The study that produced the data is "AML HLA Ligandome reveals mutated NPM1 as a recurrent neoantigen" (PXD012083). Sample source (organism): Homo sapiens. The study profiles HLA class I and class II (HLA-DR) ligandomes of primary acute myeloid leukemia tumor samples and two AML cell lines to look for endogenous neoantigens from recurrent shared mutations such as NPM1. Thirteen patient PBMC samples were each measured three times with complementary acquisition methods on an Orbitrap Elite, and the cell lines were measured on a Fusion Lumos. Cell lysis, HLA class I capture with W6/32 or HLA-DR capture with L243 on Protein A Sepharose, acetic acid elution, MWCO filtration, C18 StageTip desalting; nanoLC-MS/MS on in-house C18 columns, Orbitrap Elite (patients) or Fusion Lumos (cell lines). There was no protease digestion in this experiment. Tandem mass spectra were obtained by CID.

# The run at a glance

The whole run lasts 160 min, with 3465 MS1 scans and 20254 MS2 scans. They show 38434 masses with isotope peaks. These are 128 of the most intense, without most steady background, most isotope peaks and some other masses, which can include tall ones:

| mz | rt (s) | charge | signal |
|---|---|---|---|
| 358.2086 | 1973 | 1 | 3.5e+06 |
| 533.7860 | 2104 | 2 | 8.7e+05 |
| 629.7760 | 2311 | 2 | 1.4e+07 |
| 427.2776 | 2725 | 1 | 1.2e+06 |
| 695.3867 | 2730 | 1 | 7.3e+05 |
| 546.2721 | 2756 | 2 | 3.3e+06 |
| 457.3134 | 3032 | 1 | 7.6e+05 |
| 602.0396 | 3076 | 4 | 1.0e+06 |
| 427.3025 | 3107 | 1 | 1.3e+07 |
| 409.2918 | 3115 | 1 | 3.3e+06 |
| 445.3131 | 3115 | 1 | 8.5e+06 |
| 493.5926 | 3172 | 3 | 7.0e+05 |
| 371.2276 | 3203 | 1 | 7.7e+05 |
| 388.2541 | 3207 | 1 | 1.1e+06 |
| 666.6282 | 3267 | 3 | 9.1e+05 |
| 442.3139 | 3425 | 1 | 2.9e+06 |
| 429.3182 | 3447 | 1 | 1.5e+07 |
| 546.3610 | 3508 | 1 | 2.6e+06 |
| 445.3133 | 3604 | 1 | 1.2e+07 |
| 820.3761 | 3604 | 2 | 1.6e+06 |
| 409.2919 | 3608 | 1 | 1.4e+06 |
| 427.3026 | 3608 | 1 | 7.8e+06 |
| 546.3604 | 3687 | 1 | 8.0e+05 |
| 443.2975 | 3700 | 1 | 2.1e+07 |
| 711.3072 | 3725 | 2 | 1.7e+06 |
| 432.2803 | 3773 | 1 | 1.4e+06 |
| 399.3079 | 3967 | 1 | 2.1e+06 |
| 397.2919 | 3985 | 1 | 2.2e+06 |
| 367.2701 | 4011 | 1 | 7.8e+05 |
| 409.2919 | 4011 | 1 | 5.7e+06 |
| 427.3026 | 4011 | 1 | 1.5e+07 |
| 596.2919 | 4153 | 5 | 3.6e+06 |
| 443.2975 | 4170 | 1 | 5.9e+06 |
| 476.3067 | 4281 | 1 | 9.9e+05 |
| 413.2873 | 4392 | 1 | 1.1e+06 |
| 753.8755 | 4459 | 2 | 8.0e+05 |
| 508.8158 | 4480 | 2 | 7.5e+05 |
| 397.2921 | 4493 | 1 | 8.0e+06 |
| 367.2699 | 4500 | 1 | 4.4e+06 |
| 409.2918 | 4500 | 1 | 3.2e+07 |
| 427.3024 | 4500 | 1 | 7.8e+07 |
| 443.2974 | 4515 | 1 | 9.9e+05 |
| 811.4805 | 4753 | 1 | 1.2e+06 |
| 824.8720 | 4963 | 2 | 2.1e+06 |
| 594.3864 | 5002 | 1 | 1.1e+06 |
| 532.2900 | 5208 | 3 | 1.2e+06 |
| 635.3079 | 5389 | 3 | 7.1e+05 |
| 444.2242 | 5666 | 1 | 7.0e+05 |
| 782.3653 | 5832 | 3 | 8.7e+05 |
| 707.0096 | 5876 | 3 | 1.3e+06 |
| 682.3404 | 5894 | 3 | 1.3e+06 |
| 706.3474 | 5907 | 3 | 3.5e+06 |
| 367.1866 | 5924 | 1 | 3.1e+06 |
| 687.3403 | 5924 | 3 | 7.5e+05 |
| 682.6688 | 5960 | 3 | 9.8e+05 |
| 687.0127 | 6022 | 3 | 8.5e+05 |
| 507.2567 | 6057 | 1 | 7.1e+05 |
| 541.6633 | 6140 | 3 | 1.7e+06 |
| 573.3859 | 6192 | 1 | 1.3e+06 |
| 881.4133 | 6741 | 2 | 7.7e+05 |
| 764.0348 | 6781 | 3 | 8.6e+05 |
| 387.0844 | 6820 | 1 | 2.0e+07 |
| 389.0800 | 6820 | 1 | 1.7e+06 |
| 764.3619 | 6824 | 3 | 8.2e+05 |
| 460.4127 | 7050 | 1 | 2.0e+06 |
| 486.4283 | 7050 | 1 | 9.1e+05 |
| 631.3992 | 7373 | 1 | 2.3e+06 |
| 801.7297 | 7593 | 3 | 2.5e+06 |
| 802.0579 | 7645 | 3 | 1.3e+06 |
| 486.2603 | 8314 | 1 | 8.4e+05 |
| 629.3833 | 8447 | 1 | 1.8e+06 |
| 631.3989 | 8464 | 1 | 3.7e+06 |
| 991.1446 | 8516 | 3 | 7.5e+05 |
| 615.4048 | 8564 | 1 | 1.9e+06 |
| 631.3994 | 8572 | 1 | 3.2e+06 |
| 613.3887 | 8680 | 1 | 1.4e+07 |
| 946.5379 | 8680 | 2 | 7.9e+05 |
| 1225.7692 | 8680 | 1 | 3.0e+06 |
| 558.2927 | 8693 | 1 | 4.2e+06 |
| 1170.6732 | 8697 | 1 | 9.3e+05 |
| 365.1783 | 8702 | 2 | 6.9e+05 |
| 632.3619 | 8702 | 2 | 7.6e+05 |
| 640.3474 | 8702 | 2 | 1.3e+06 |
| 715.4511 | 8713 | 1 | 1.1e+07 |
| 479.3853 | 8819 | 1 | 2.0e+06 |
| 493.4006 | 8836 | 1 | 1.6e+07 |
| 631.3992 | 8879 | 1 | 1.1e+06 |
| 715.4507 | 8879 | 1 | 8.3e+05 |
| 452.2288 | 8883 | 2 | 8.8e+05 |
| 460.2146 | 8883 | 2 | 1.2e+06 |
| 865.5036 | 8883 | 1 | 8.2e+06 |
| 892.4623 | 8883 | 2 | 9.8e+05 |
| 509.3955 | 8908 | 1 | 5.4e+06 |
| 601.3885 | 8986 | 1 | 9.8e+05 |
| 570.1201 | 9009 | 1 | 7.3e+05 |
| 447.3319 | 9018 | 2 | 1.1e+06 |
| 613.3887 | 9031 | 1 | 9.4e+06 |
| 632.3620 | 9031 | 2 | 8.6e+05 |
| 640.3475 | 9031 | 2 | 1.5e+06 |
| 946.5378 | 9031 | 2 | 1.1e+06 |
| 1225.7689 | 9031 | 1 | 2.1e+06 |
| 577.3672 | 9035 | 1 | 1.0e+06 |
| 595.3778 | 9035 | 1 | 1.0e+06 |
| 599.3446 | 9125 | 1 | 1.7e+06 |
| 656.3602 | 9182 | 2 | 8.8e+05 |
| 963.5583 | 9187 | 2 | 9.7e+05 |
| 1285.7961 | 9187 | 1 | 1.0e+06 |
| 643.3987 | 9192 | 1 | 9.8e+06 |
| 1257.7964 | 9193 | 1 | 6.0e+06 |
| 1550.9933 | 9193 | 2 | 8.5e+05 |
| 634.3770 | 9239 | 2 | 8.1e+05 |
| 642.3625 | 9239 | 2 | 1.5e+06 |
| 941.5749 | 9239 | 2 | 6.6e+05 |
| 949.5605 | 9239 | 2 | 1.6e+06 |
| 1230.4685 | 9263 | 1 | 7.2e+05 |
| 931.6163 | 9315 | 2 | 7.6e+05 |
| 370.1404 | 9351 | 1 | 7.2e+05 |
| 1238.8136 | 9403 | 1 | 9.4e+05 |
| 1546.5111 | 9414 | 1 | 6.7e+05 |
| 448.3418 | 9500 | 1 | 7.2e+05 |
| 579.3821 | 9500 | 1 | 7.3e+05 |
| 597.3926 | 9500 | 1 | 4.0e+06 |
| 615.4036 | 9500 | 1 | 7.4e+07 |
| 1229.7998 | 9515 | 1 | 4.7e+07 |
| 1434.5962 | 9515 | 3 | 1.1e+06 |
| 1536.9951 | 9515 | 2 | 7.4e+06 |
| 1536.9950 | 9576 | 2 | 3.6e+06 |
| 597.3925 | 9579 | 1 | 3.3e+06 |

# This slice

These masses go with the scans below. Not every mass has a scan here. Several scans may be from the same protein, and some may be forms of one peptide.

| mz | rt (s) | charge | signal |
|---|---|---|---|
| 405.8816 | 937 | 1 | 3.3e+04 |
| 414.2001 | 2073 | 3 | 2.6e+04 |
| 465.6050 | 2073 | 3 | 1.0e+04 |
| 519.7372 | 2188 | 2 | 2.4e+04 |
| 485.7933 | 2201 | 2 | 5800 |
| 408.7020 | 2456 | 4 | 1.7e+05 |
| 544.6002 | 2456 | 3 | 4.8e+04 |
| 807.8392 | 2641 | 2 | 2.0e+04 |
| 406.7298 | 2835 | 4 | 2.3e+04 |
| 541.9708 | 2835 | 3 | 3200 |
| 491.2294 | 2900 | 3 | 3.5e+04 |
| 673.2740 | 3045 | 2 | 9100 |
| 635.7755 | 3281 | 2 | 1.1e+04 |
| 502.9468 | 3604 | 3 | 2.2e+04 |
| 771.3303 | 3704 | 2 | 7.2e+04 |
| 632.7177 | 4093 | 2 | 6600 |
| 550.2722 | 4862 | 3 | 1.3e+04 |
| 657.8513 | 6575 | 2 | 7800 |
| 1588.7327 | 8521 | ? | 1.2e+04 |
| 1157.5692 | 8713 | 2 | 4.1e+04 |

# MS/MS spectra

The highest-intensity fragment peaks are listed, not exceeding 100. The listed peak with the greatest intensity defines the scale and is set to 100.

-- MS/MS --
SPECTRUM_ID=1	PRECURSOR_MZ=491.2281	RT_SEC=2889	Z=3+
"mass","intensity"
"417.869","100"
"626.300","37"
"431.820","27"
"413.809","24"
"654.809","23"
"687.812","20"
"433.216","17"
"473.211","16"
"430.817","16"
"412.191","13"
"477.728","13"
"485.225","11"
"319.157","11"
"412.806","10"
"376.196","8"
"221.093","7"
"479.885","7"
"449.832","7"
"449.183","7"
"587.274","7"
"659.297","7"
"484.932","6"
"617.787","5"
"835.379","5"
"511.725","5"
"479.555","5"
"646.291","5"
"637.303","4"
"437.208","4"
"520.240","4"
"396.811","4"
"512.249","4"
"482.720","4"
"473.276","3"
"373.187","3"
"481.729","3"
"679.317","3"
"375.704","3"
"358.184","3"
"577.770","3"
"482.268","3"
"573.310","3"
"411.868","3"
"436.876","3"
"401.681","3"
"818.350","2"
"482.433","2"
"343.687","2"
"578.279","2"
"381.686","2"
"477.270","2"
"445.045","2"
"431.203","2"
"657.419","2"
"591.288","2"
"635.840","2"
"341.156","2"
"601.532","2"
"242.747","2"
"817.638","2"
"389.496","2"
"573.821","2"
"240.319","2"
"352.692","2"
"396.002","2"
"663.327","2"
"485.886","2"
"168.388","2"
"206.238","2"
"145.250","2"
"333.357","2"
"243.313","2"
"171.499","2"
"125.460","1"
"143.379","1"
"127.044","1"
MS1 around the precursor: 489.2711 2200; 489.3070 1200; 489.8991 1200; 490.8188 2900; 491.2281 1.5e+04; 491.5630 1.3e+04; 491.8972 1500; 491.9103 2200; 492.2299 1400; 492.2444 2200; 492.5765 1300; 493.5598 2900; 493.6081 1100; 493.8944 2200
Identified fragments:
- 376.196: y3+ +SRN
- 433.216: y4+ +G
- 637.303: y6+ +FG
- 319.157: y6++
- 512.249: y10++
- 577.770: y11++ +M
- 626.300: y12++ +P
- 417.869: y12+++
- 654.809: y13++ +G
- 436.876: y13+++
- 221.093: b2+ +YG
- 449.183: b4+ +PM
- 835.379: b8+
- 520.240: b10++ +FG
- 358.184: y3-H2O+
- 473.211: y5-NH3+
- 617.787: y12-NH3++
- 818.350: b8-NH3+
- 482.720: b9-H2O++
- 511.725: b10-NH3++
- 485.225: prec-H2O+++
- 437.208: y13+++ iso1
Hits: {"YGPMKSGNFGGSRN": "99%"}

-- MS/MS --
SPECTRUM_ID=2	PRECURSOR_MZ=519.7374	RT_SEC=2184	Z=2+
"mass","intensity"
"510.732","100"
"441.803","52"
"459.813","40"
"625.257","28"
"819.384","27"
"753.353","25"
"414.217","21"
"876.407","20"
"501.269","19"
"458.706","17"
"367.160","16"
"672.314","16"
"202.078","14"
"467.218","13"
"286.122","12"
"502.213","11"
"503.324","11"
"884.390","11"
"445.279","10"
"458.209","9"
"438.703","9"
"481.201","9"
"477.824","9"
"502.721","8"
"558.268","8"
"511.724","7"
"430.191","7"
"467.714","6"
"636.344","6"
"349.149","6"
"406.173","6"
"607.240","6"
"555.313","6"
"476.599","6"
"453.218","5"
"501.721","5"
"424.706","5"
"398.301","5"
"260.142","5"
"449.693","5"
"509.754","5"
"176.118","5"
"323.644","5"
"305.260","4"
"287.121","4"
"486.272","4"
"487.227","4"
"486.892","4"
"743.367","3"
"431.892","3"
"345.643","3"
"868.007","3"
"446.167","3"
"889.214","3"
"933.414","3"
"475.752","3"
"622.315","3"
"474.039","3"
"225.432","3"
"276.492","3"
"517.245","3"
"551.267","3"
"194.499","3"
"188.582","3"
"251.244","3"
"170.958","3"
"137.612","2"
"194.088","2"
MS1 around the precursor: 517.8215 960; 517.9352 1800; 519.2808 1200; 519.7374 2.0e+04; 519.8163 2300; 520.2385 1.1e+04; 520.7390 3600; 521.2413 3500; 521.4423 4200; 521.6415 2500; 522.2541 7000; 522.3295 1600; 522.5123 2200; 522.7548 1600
Identified fragments:
- 367.160: y4+
- 481.201: y5+ +N
- 625.257: y7+ +SG
- 753.353: y8+ +K
- 884.390: y9+ +M
- 286.122: b3+ +GPM
- 414.217: b4+ +K
- 558.268: b6+ +SG
- 672.314: b7+ +N
- 819.384: b8+ +F
- 876.407: b9+ +G
- 438.703: b9++
- 933.414: b10+ +G
- 467.218: b10++
- 349.149: y4-H2O+
- 607.240: y7-H2O+
- 430.191: b9-NH3++
- 458.209: b10-H2O++
- 458.706: b10-NH3++
- 510.732: prec-H2O++
- 260.142: internal MK
- 406.173: internal SGNF
Hits: {"GPMKSGNFGGS": "99%"}

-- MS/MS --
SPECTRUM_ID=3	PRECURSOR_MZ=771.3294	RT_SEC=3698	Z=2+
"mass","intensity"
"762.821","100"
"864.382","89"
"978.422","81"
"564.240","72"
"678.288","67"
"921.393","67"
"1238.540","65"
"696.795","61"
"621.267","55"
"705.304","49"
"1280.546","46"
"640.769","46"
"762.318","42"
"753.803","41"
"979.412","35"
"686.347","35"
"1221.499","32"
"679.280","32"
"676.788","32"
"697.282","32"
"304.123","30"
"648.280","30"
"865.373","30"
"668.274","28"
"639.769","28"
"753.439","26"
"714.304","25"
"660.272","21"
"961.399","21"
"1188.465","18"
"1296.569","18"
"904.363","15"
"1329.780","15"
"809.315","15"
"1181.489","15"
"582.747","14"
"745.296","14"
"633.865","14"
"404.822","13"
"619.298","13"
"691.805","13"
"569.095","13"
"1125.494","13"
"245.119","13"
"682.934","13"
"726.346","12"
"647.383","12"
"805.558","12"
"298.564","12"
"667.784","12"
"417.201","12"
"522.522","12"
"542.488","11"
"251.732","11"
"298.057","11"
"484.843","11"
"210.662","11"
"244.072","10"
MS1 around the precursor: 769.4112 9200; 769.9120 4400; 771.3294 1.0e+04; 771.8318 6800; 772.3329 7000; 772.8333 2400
Identified fragments:
- 304.123: y4+
- 564.240: y6+ +PY
- 621.267: y7+ +G
- 678.288: y8+ +G
- 809.315: y9+ +M
- 1280.546: y14+
- 640.769: y14++
- 714.304: y15++ +F
- 619.298: b6+
- 864.382: b8+ +NM
- 921.393: b9+ +G
- 978.422: b10+ +G
- 1238.540: b12+ +PY
- 648.280: b13++ +G
- 676.788: b14++ +G
- 705.304: b15++ +G
- 904.363: b9-NH3+
- 961.399: b10-NH3+
- 1221.499: b12-NH3+
- 639.769: b13-NH3++
- 667.784: b14-H2O++
- 668.274: b14-NH3++
- 696.795: b15-NH3++
- 762.318: prec-H2O++
- 762.821: prec-NH3++
Hits: {"NFGGSRNMGGPYGGGN": "99%"}

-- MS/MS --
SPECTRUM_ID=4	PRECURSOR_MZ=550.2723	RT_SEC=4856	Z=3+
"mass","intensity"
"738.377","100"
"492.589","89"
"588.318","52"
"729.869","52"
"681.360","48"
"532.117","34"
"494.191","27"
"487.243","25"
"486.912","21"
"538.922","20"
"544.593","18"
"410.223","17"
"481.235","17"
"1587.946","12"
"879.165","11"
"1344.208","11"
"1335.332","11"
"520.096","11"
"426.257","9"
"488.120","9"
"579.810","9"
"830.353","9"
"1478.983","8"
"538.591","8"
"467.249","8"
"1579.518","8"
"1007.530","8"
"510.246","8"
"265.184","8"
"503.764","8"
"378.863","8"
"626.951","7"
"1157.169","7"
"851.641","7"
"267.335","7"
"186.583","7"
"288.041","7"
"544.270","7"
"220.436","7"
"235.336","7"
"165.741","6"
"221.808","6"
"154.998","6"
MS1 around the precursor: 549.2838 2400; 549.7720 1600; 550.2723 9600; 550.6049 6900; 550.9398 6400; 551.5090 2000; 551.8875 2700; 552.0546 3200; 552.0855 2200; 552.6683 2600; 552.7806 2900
Identified fragments:
- 410.223: y8++
- 467.249: y10++ +GG
- 588.318: y12++ +NK
- 681.360: y13++ +W
- 738.377: y14++ +N
- 492.589: y14+++
- 830.353: b7+
- 579.810: y12-NH3++
- 729.869: y14-NH3++
- 544.270: prec-H2O+++
- 544.593: prec-NH3+++
Hits: {"[+42.0106]-MNWNKGGPGTKRGFG": "90%"}

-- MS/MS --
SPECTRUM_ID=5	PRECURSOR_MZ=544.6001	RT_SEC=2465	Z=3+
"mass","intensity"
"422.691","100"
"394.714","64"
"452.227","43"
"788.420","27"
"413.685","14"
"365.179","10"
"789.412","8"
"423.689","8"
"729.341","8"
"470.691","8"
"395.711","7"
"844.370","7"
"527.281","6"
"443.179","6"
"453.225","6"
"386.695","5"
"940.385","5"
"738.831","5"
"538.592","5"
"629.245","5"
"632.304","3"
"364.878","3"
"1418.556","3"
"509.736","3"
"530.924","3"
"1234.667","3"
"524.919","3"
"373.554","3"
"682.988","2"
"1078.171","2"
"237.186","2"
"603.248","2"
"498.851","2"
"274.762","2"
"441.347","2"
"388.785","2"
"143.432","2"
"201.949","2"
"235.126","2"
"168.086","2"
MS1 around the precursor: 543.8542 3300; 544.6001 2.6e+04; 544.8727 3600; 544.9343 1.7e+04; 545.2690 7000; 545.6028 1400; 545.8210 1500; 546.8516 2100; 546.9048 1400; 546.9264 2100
Identified fragments:
- 788.420: y7+
- 394.714: y7++
- 452.227: y8++ +D
- 509.736: y9++ +D
- 729.341: b5+
- 365.179: b5++
- 844.370: b6+ +D
- 422.691: b6++
- 413.685: b6-H2O++
- 538.592: prec-H2O+++
Hits: {"[+42.0106]-MQRRDDPAARMSR": "90%"}

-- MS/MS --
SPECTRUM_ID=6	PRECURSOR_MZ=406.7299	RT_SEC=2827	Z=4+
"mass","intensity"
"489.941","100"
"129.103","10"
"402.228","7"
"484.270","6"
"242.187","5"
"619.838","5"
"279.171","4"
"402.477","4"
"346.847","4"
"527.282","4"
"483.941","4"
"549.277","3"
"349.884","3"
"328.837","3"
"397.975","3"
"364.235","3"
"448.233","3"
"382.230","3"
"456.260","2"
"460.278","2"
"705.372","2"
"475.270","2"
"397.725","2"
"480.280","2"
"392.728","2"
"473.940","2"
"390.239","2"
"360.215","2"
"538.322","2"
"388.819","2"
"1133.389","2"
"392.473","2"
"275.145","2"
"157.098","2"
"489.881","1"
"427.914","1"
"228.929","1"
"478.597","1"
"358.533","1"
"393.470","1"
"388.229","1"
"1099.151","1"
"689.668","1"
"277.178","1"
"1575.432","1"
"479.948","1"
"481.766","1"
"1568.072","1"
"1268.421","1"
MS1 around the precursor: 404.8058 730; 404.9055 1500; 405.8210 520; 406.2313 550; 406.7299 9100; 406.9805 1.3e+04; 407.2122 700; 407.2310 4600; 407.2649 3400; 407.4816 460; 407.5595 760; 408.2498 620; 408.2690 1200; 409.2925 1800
Identified fragments:
- 448.233: y3+ +SRW
- 549.277: y4+ +T
- 275.145: y4++
- 705.372: y6+ +GV
- 527.282: y9++ +GYK
- 619.838: y11++ +GK
- 456.260: y12+++ +K
- 489.941: y13+++ +T
- 157.098: b2+ +GV
- 460.278: b9++
- 538.322: b11++ +GV
- 473.940: b14+++ +TSR
- 277.178: b6-H2O++
- 480.280: b10-NH3++
- 129.103: a2+
- 402.228: prec-H2O++++
- 402.477: prec-NH3++++
Hits: {"GVTKGKGYKGVTSRW": "99%"}

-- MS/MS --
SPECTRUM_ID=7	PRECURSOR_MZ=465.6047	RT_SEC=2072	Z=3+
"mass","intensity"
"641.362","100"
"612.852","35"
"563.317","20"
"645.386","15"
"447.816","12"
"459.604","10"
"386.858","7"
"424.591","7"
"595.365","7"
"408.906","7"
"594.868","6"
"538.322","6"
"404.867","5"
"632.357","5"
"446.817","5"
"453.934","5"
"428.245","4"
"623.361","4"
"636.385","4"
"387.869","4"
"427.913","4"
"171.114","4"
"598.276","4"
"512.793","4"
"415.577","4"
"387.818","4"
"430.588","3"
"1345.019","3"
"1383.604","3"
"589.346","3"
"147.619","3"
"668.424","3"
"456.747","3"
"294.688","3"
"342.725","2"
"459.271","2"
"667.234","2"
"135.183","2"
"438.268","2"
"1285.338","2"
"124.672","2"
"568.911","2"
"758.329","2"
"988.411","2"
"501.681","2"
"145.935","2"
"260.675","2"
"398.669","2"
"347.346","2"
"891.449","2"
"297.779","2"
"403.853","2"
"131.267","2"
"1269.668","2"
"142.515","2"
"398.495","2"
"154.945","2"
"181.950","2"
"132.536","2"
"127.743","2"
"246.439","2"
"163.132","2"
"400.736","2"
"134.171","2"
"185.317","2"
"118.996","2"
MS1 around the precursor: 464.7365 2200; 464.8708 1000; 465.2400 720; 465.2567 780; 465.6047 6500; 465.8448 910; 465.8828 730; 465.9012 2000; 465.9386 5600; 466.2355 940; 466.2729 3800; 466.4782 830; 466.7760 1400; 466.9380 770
Identified fragments:
- 512.793: y10++
- 563.317: y11++ +T
- 612.852: y12++ +V
- 408.906: y12+++
- 641.362: y13++ +G
- 427.913: y13+++
- 171.114: b2+ +IG
- 342.725: b7++
- 594.868: b12++
- 645.386: b13++ +T
- 632.357: y13-H2O++
- 636.385: b13-H2O++
- 459.604: prec-H2O+++
- 428.245: y13+++ iso1
- 595.365: b12++ iso1
Hits: {"IGVTKGKGYKGVTS": "99%"}

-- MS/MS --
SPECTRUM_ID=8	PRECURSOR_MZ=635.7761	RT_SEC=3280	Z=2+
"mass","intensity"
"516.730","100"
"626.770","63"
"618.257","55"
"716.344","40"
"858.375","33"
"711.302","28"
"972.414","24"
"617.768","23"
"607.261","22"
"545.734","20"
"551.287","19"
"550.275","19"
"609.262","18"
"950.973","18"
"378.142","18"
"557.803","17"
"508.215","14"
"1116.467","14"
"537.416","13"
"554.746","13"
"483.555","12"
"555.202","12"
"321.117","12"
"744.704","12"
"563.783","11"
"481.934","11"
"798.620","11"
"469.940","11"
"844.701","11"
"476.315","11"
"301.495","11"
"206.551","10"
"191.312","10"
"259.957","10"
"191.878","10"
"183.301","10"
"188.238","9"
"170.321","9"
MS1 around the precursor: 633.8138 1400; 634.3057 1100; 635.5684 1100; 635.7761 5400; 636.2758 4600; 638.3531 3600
Identified fragments:
- 555.202: y6+
- 711.302: y7+ +R
- 858.375: y8+ +F
- 972.414: y9+ +N
- 1116.467: y11+ +GS
- 607.261: y12++ +P
- 716.344: b7+
- 516.730: b11++
- 508.215: b11-NH3++
- 626.770: prec-H2O++
Hits: {"GPGSNFRGGSDGY": "99%"}

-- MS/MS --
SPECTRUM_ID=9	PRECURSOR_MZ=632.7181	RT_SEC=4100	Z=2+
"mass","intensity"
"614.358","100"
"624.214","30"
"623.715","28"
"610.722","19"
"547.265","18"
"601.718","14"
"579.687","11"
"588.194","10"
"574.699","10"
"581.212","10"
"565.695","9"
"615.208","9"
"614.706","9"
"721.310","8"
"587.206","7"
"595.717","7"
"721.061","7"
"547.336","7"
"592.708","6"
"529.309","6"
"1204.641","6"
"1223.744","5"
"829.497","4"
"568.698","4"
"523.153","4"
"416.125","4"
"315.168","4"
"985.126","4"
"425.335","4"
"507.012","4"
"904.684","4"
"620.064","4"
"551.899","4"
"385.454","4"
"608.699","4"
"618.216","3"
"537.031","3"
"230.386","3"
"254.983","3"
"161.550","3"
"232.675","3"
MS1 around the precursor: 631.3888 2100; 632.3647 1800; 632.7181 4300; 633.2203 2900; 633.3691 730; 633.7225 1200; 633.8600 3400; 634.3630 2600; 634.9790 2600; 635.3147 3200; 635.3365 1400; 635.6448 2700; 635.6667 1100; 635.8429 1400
Identified fragments: no ion series assigned
Hits: unknown

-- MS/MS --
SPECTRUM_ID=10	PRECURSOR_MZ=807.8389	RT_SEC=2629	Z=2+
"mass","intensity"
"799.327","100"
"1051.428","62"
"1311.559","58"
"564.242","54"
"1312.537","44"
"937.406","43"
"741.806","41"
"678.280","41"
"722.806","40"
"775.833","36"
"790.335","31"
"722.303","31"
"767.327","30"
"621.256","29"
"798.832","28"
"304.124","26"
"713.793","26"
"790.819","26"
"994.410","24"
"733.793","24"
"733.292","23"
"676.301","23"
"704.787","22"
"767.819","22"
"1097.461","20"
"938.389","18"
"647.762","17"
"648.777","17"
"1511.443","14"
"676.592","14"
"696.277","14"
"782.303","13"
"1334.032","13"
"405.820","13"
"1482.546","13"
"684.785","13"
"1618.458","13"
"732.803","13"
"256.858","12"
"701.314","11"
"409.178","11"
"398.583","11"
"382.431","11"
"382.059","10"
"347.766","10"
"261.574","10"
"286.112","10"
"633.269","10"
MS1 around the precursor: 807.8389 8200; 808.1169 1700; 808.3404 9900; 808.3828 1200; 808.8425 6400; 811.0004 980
Against scan 3, the neutral mass is about 73.02 Da heavier. Recurring here: that scan's y4+, y6+, y7+ and y8+. Shifted by that mass, divided by the ion's charge: scan 3's b8+ to 937.406 (b9+ here), b9+ to 994.410 (b10+ here), b10+ to 1051.428 (b11+ here), b12+ to 1311.559 (b13+ here), b13++ to 684.785 (b14++ here).
Identified fragments:
- 304.124: y4+
- 564.242: y6+ +PY
- 621.256: y7+ +G
- 678.280: y8+ +G
- 648.777: y14++
- 722.303: y15++ +F
- 676.301: b7+
- 937.406: b9+ +NM[+15.9949]
- 994.410: b10+ +G
- 1051.428: b11+ +G
- 1311.559: b13+ +PY
- 684.785: b14++ +G
- 741.806: b16++ +GG
- 286.112: y4-H2O+
- 713.793: y15-NH3++
- 647.762: b13-NH3++
- 704.787: b15-NH3++
- 732.803: b16-H2O++
- 733.292: b16-NH3++
- 775.833: prec-CH4SO++
- 798.832: prec-H2O++
- 799.327: prec-NH3++
- 722.806: y15++ iso1
- 733.793: b16-NH3++ iso1
Hits: {"GNFGGSRNM[+15.9949]GGPYGGGN": "99%"}

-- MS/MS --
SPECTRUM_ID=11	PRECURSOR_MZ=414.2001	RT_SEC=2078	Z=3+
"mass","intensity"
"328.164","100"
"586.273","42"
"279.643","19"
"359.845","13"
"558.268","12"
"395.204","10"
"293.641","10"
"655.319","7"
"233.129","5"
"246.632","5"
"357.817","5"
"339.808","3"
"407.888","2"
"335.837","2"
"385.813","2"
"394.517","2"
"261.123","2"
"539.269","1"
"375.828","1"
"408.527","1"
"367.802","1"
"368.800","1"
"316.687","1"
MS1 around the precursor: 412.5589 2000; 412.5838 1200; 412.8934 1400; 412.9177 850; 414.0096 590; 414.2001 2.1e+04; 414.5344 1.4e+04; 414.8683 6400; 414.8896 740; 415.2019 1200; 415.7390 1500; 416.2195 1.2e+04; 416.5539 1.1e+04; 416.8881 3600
Identified fragments:
- 395.204: y3+ +GRY
- 558.268: y4+ +Y
- 655.319: y5+ +P
- 328.164: y5++
- 539.269: y8++ +REH
- 359.845: y8+++
- 586.273: b4+
- 293.641: b4++
- 408.527: prec-NH3+++
- 233.129: internal PY-CO
- 261.123: internal PY
Hits: {"YREHPYGRY": "99%"}

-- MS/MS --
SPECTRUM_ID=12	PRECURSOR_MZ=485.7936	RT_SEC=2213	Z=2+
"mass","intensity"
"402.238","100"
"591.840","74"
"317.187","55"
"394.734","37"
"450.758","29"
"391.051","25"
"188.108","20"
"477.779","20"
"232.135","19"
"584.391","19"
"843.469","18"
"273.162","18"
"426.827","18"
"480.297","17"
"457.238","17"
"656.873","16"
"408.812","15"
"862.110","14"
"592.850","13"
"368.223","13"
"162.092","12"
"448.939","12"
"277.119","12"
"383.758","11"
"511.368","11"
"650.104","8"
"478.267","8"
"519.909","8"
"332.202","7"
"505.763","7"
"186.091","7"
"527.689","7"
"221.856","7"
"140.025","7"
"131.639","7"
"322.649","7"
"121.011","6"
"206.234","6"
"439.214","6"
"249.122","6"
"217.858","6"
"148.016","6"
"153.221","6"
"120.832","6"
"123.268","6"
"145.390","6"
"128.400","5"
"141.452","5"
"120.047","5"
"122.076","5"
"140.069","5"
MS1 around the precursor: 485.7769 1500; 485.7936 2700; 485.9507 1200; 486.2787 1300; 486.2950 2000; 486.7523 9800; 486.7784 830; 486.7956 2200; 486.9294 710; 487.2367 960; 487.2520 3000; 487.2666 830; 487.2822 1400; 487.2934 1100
Identified fragments: no ion series assigned
Hits: unknown

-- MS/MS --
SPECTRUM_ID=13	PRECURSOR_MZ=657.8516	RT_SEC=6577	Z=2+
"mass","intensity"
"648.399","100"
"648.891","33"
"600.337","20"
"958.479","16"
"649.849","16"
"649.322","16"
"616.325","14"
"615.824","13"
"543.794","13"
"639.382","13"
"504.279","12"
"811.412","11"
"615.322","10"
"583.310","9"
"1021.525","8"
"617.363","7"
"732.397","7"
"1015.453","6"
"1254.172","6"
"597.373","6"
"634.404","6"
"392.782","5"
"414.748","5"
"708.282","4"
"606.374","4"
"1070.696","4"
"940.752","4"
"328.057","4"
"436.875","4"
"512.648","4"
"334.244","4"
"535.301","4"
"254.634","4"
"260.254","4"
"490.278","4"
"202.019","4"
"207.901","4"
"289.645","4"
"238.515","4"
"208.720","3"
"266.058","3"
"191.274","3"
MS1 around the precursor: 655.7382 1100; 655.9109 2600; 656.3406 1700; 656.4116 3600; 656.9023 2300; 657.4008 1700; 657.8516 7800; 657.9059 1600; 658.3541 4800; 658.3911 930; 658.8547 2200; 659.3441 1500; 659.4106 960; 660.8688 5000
Identified fragments:
- 583.310: y5+
- 811.412: y7+ +ID
- 958.479: y8+ +F
- 543.794: y9++ +K
- 600.337: y10++ +L
- 504.279: b4+
- 617.363: b5+ +I
- 732.397: b6+ +D
- 1021.525: b9+ +TTS
Hits: {"DLKFIDTTSKF": "99%"}

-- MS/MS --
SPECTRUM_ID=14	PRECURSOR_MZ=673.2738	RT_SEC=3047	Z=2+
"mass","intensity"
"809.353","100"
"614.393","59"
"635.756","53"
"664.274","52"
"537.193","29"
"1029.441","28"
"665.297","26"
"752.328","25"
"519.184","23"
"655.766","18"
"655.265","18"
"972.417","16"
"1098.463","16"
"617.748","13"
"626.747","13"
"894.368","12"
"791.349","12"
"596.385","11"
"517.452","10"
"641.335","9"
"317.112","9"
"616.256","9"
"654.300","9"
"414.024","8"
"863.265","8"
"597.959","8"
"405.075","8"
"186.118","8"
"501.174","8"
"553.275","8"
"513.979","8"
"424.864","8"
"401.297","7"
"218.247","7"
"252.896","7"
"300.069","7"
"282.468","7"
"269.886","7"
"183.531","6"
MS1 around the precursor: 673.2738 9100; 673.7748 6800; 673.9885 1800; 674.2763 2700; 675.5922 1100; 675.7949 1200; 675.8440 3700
Identified fragments:
- 665.297: y7+
- 752.328: y8+ +S
- 809.353: y9+ +G
- 972.417: y10+ +Y
- 1029.441: y11+ +G
- 616.256: y13++ +SD
- 317.112: b4+
- 537.193: b6+ +GY
- 894.368: b10+
- 1098.463: b12+ +GF
- 635.756: b14++ +GD
- 791.349: y9-H2O+
- 519.184: b6-H2O+
- 626.747: b14-H2O++
- 664.274: prec-H2O++
Hits: {"GGSDGYGSGRGFGDG": "99%"}

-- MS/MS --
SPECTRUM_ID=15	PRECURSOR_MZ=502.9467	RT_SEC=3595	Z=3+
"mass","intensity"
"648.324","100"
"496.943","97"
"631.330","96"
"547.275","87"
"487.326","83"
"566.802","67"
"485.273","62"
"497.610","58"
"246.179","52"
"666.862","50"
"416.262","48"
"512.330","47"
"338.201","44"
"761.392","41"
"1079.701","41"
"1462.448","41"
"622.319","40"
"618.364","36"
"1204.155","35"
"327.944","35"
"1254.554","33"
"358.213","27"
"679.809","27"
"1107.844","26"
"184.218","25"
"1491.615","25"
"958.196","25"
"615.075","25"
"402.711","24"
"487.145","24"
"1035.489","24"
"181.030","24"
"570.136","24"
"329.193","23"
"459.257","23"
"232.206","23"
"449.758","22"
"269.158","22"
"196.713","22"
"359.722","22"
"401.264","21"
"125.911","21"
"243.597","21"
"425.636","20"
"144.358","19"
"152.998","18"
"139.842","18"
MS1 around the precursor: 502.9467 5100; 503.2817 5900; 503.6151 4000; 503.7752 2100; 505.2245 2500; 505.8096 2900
Identified fragments:
- 246.179: y2+ +VK
- 547.275: y5+ +GDE
- 648.324: y6+ +T
- 761.392: y7+ +L
- 512.330: b4+
- 338.201: b5++ +Y
- 566.802: b10++
- 631.330: b11++ +E
- 329.193: b5-H2O++
- 622.319: b11-H2O++
- 496.943: prec-H2O+++
Hits: {"NRLKYALTGDEVK": "99%"}

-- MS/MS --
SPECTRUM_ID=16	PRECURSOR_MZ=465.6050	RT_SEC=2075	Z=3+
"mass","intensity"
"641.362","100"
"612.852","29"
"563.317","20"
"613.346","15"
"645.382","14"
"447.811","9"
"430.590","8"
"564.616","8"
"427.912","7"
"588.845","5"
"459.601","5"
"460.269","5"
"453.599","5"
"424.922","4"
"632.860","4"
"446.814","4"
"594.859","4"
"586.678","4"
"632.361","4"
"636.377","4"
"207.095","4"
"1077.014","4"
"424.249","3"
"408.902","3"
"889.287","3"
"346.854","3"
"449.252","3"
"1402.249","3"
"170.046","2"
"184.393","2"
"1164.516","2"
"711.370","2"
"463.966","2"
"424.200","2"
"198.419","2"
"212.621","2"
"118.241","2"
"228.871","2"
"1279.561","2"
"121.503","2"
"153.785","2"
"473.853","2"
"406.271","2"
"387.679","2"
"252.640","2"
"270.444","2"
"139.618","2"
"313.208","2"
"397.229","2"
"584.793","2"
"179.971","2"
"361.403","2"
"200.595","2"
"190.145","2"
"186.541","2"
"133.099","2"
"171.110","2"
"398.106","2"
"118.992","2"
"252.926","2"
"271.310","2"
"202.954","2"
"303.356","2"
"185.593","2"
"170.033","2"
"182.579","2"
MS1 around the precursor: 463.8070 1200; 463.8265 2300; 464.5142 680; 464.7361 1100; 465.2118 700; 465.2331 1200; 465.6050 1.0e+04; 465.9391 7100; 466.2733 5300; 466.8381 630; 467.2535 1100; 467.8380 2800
The same precursor as scan 7 and at about the same time. Shared peaks include that scan's b2+, b12++, b13++, y11++, y12++, y12+++, y13++ and y13+++.
Identified fragments:
- 207.095: y2+ +TS
- 711.370: y7+
- 563.317: y11++
- 612.852: y12++ +V
- 408.902: y12+++
- 641.362: y13++ +G
- 427.912: y13+++
- 171.110: b2+ +IG
- 594.859: b12++
- 645.382: b13++ +T
- 632.361: y13-H2O++
- 636.377: b13-H2O++
- 459.601: prec-H2O+++
- 632.860: y13-H2O++ iso1
Hits: {"IGVTKGKGYKGVTS": "90%"}

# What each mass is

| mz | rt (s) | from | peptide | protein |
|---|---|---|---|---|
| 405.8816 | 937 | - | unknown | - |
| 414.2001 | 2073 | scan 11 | YREHPYGRY | KHDRBS1 (or a close relative) |
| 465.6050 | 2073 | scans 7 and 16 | IGVTKGKGYKGVTS | RPL3 |
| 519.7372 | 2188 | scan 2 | GPMKSGNFGGS | HNRNPA2B1 |
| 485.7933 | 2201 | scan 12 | unknown | - |
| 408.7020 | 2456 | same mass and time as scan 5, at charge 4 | [+42.0106]-MQRRDDPAARMSR | KHDRBS1 |
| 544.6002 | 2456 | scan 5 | [+42.0106]-MQRRDDPAARMSR | KHDRBS1 |
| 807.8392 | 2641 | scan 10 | GNFGGSRNM[+15.9949]GGPYGGGN | HNRNPA2B1 |
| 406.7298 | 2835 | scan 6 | GVTKGKGYKGVTSRW | RPL3 |
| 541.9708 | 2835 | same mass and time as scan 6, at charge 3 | GVTKGKGYKGVTSRW | RPL3 |
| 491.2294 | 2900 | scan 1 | YGPMKSGNFGGSRN | HNRNPA2B1 |
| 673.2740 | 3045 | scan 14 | GGSDGYGSGRGFGDG | HNRNPA2B1 |
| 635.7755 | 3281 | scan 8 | GPGSNFRGGSDGY | HNRNPA2B1 |
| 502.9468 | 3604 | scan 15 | NRLKYALTGDEVK | RPS4X (or a close relative) |
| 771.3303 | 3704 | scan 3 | NFGGSRNMGGPYGGGN | HNRNPA2B1 |
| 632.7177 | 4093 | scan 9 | unknown | - |
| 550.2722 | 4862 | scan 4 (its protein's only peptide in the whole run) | [+42.0106]-MNWNKGGPGTKRGFG | DDX42 (rests on one peptide) |
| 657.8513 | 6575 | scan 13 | DLKFIDTTSKF | RPL3 |
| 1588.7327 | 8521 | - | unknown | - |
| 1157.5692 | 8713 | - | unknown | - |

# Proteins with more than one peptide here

- Scans 1, 2, 3, 8, 10 and 14: 6 peptides of Heterogeneous nuclear ribonucleoproteins A2/B1 (HNRNPA2B1, P22626). These scans cover residues 222-243 and 313-335 of its 353 residues.
- Scans 5 and 11: 2 peptides of KH domain-containing, RNA-binding, signal transduction-associated protein 1 (KHDRBS1, Q07666). These scans cover residues 1-13 and 435-443 of its 443 residues. 1 of the peptides could also come from a close relative.
- Scans 6, 7, 13 and 16: 3 peptides of Large ribosomal subunit protein uL3 (RPL3, P39023). These scans cover residues 220-235 and 364-374 of its 403 residues.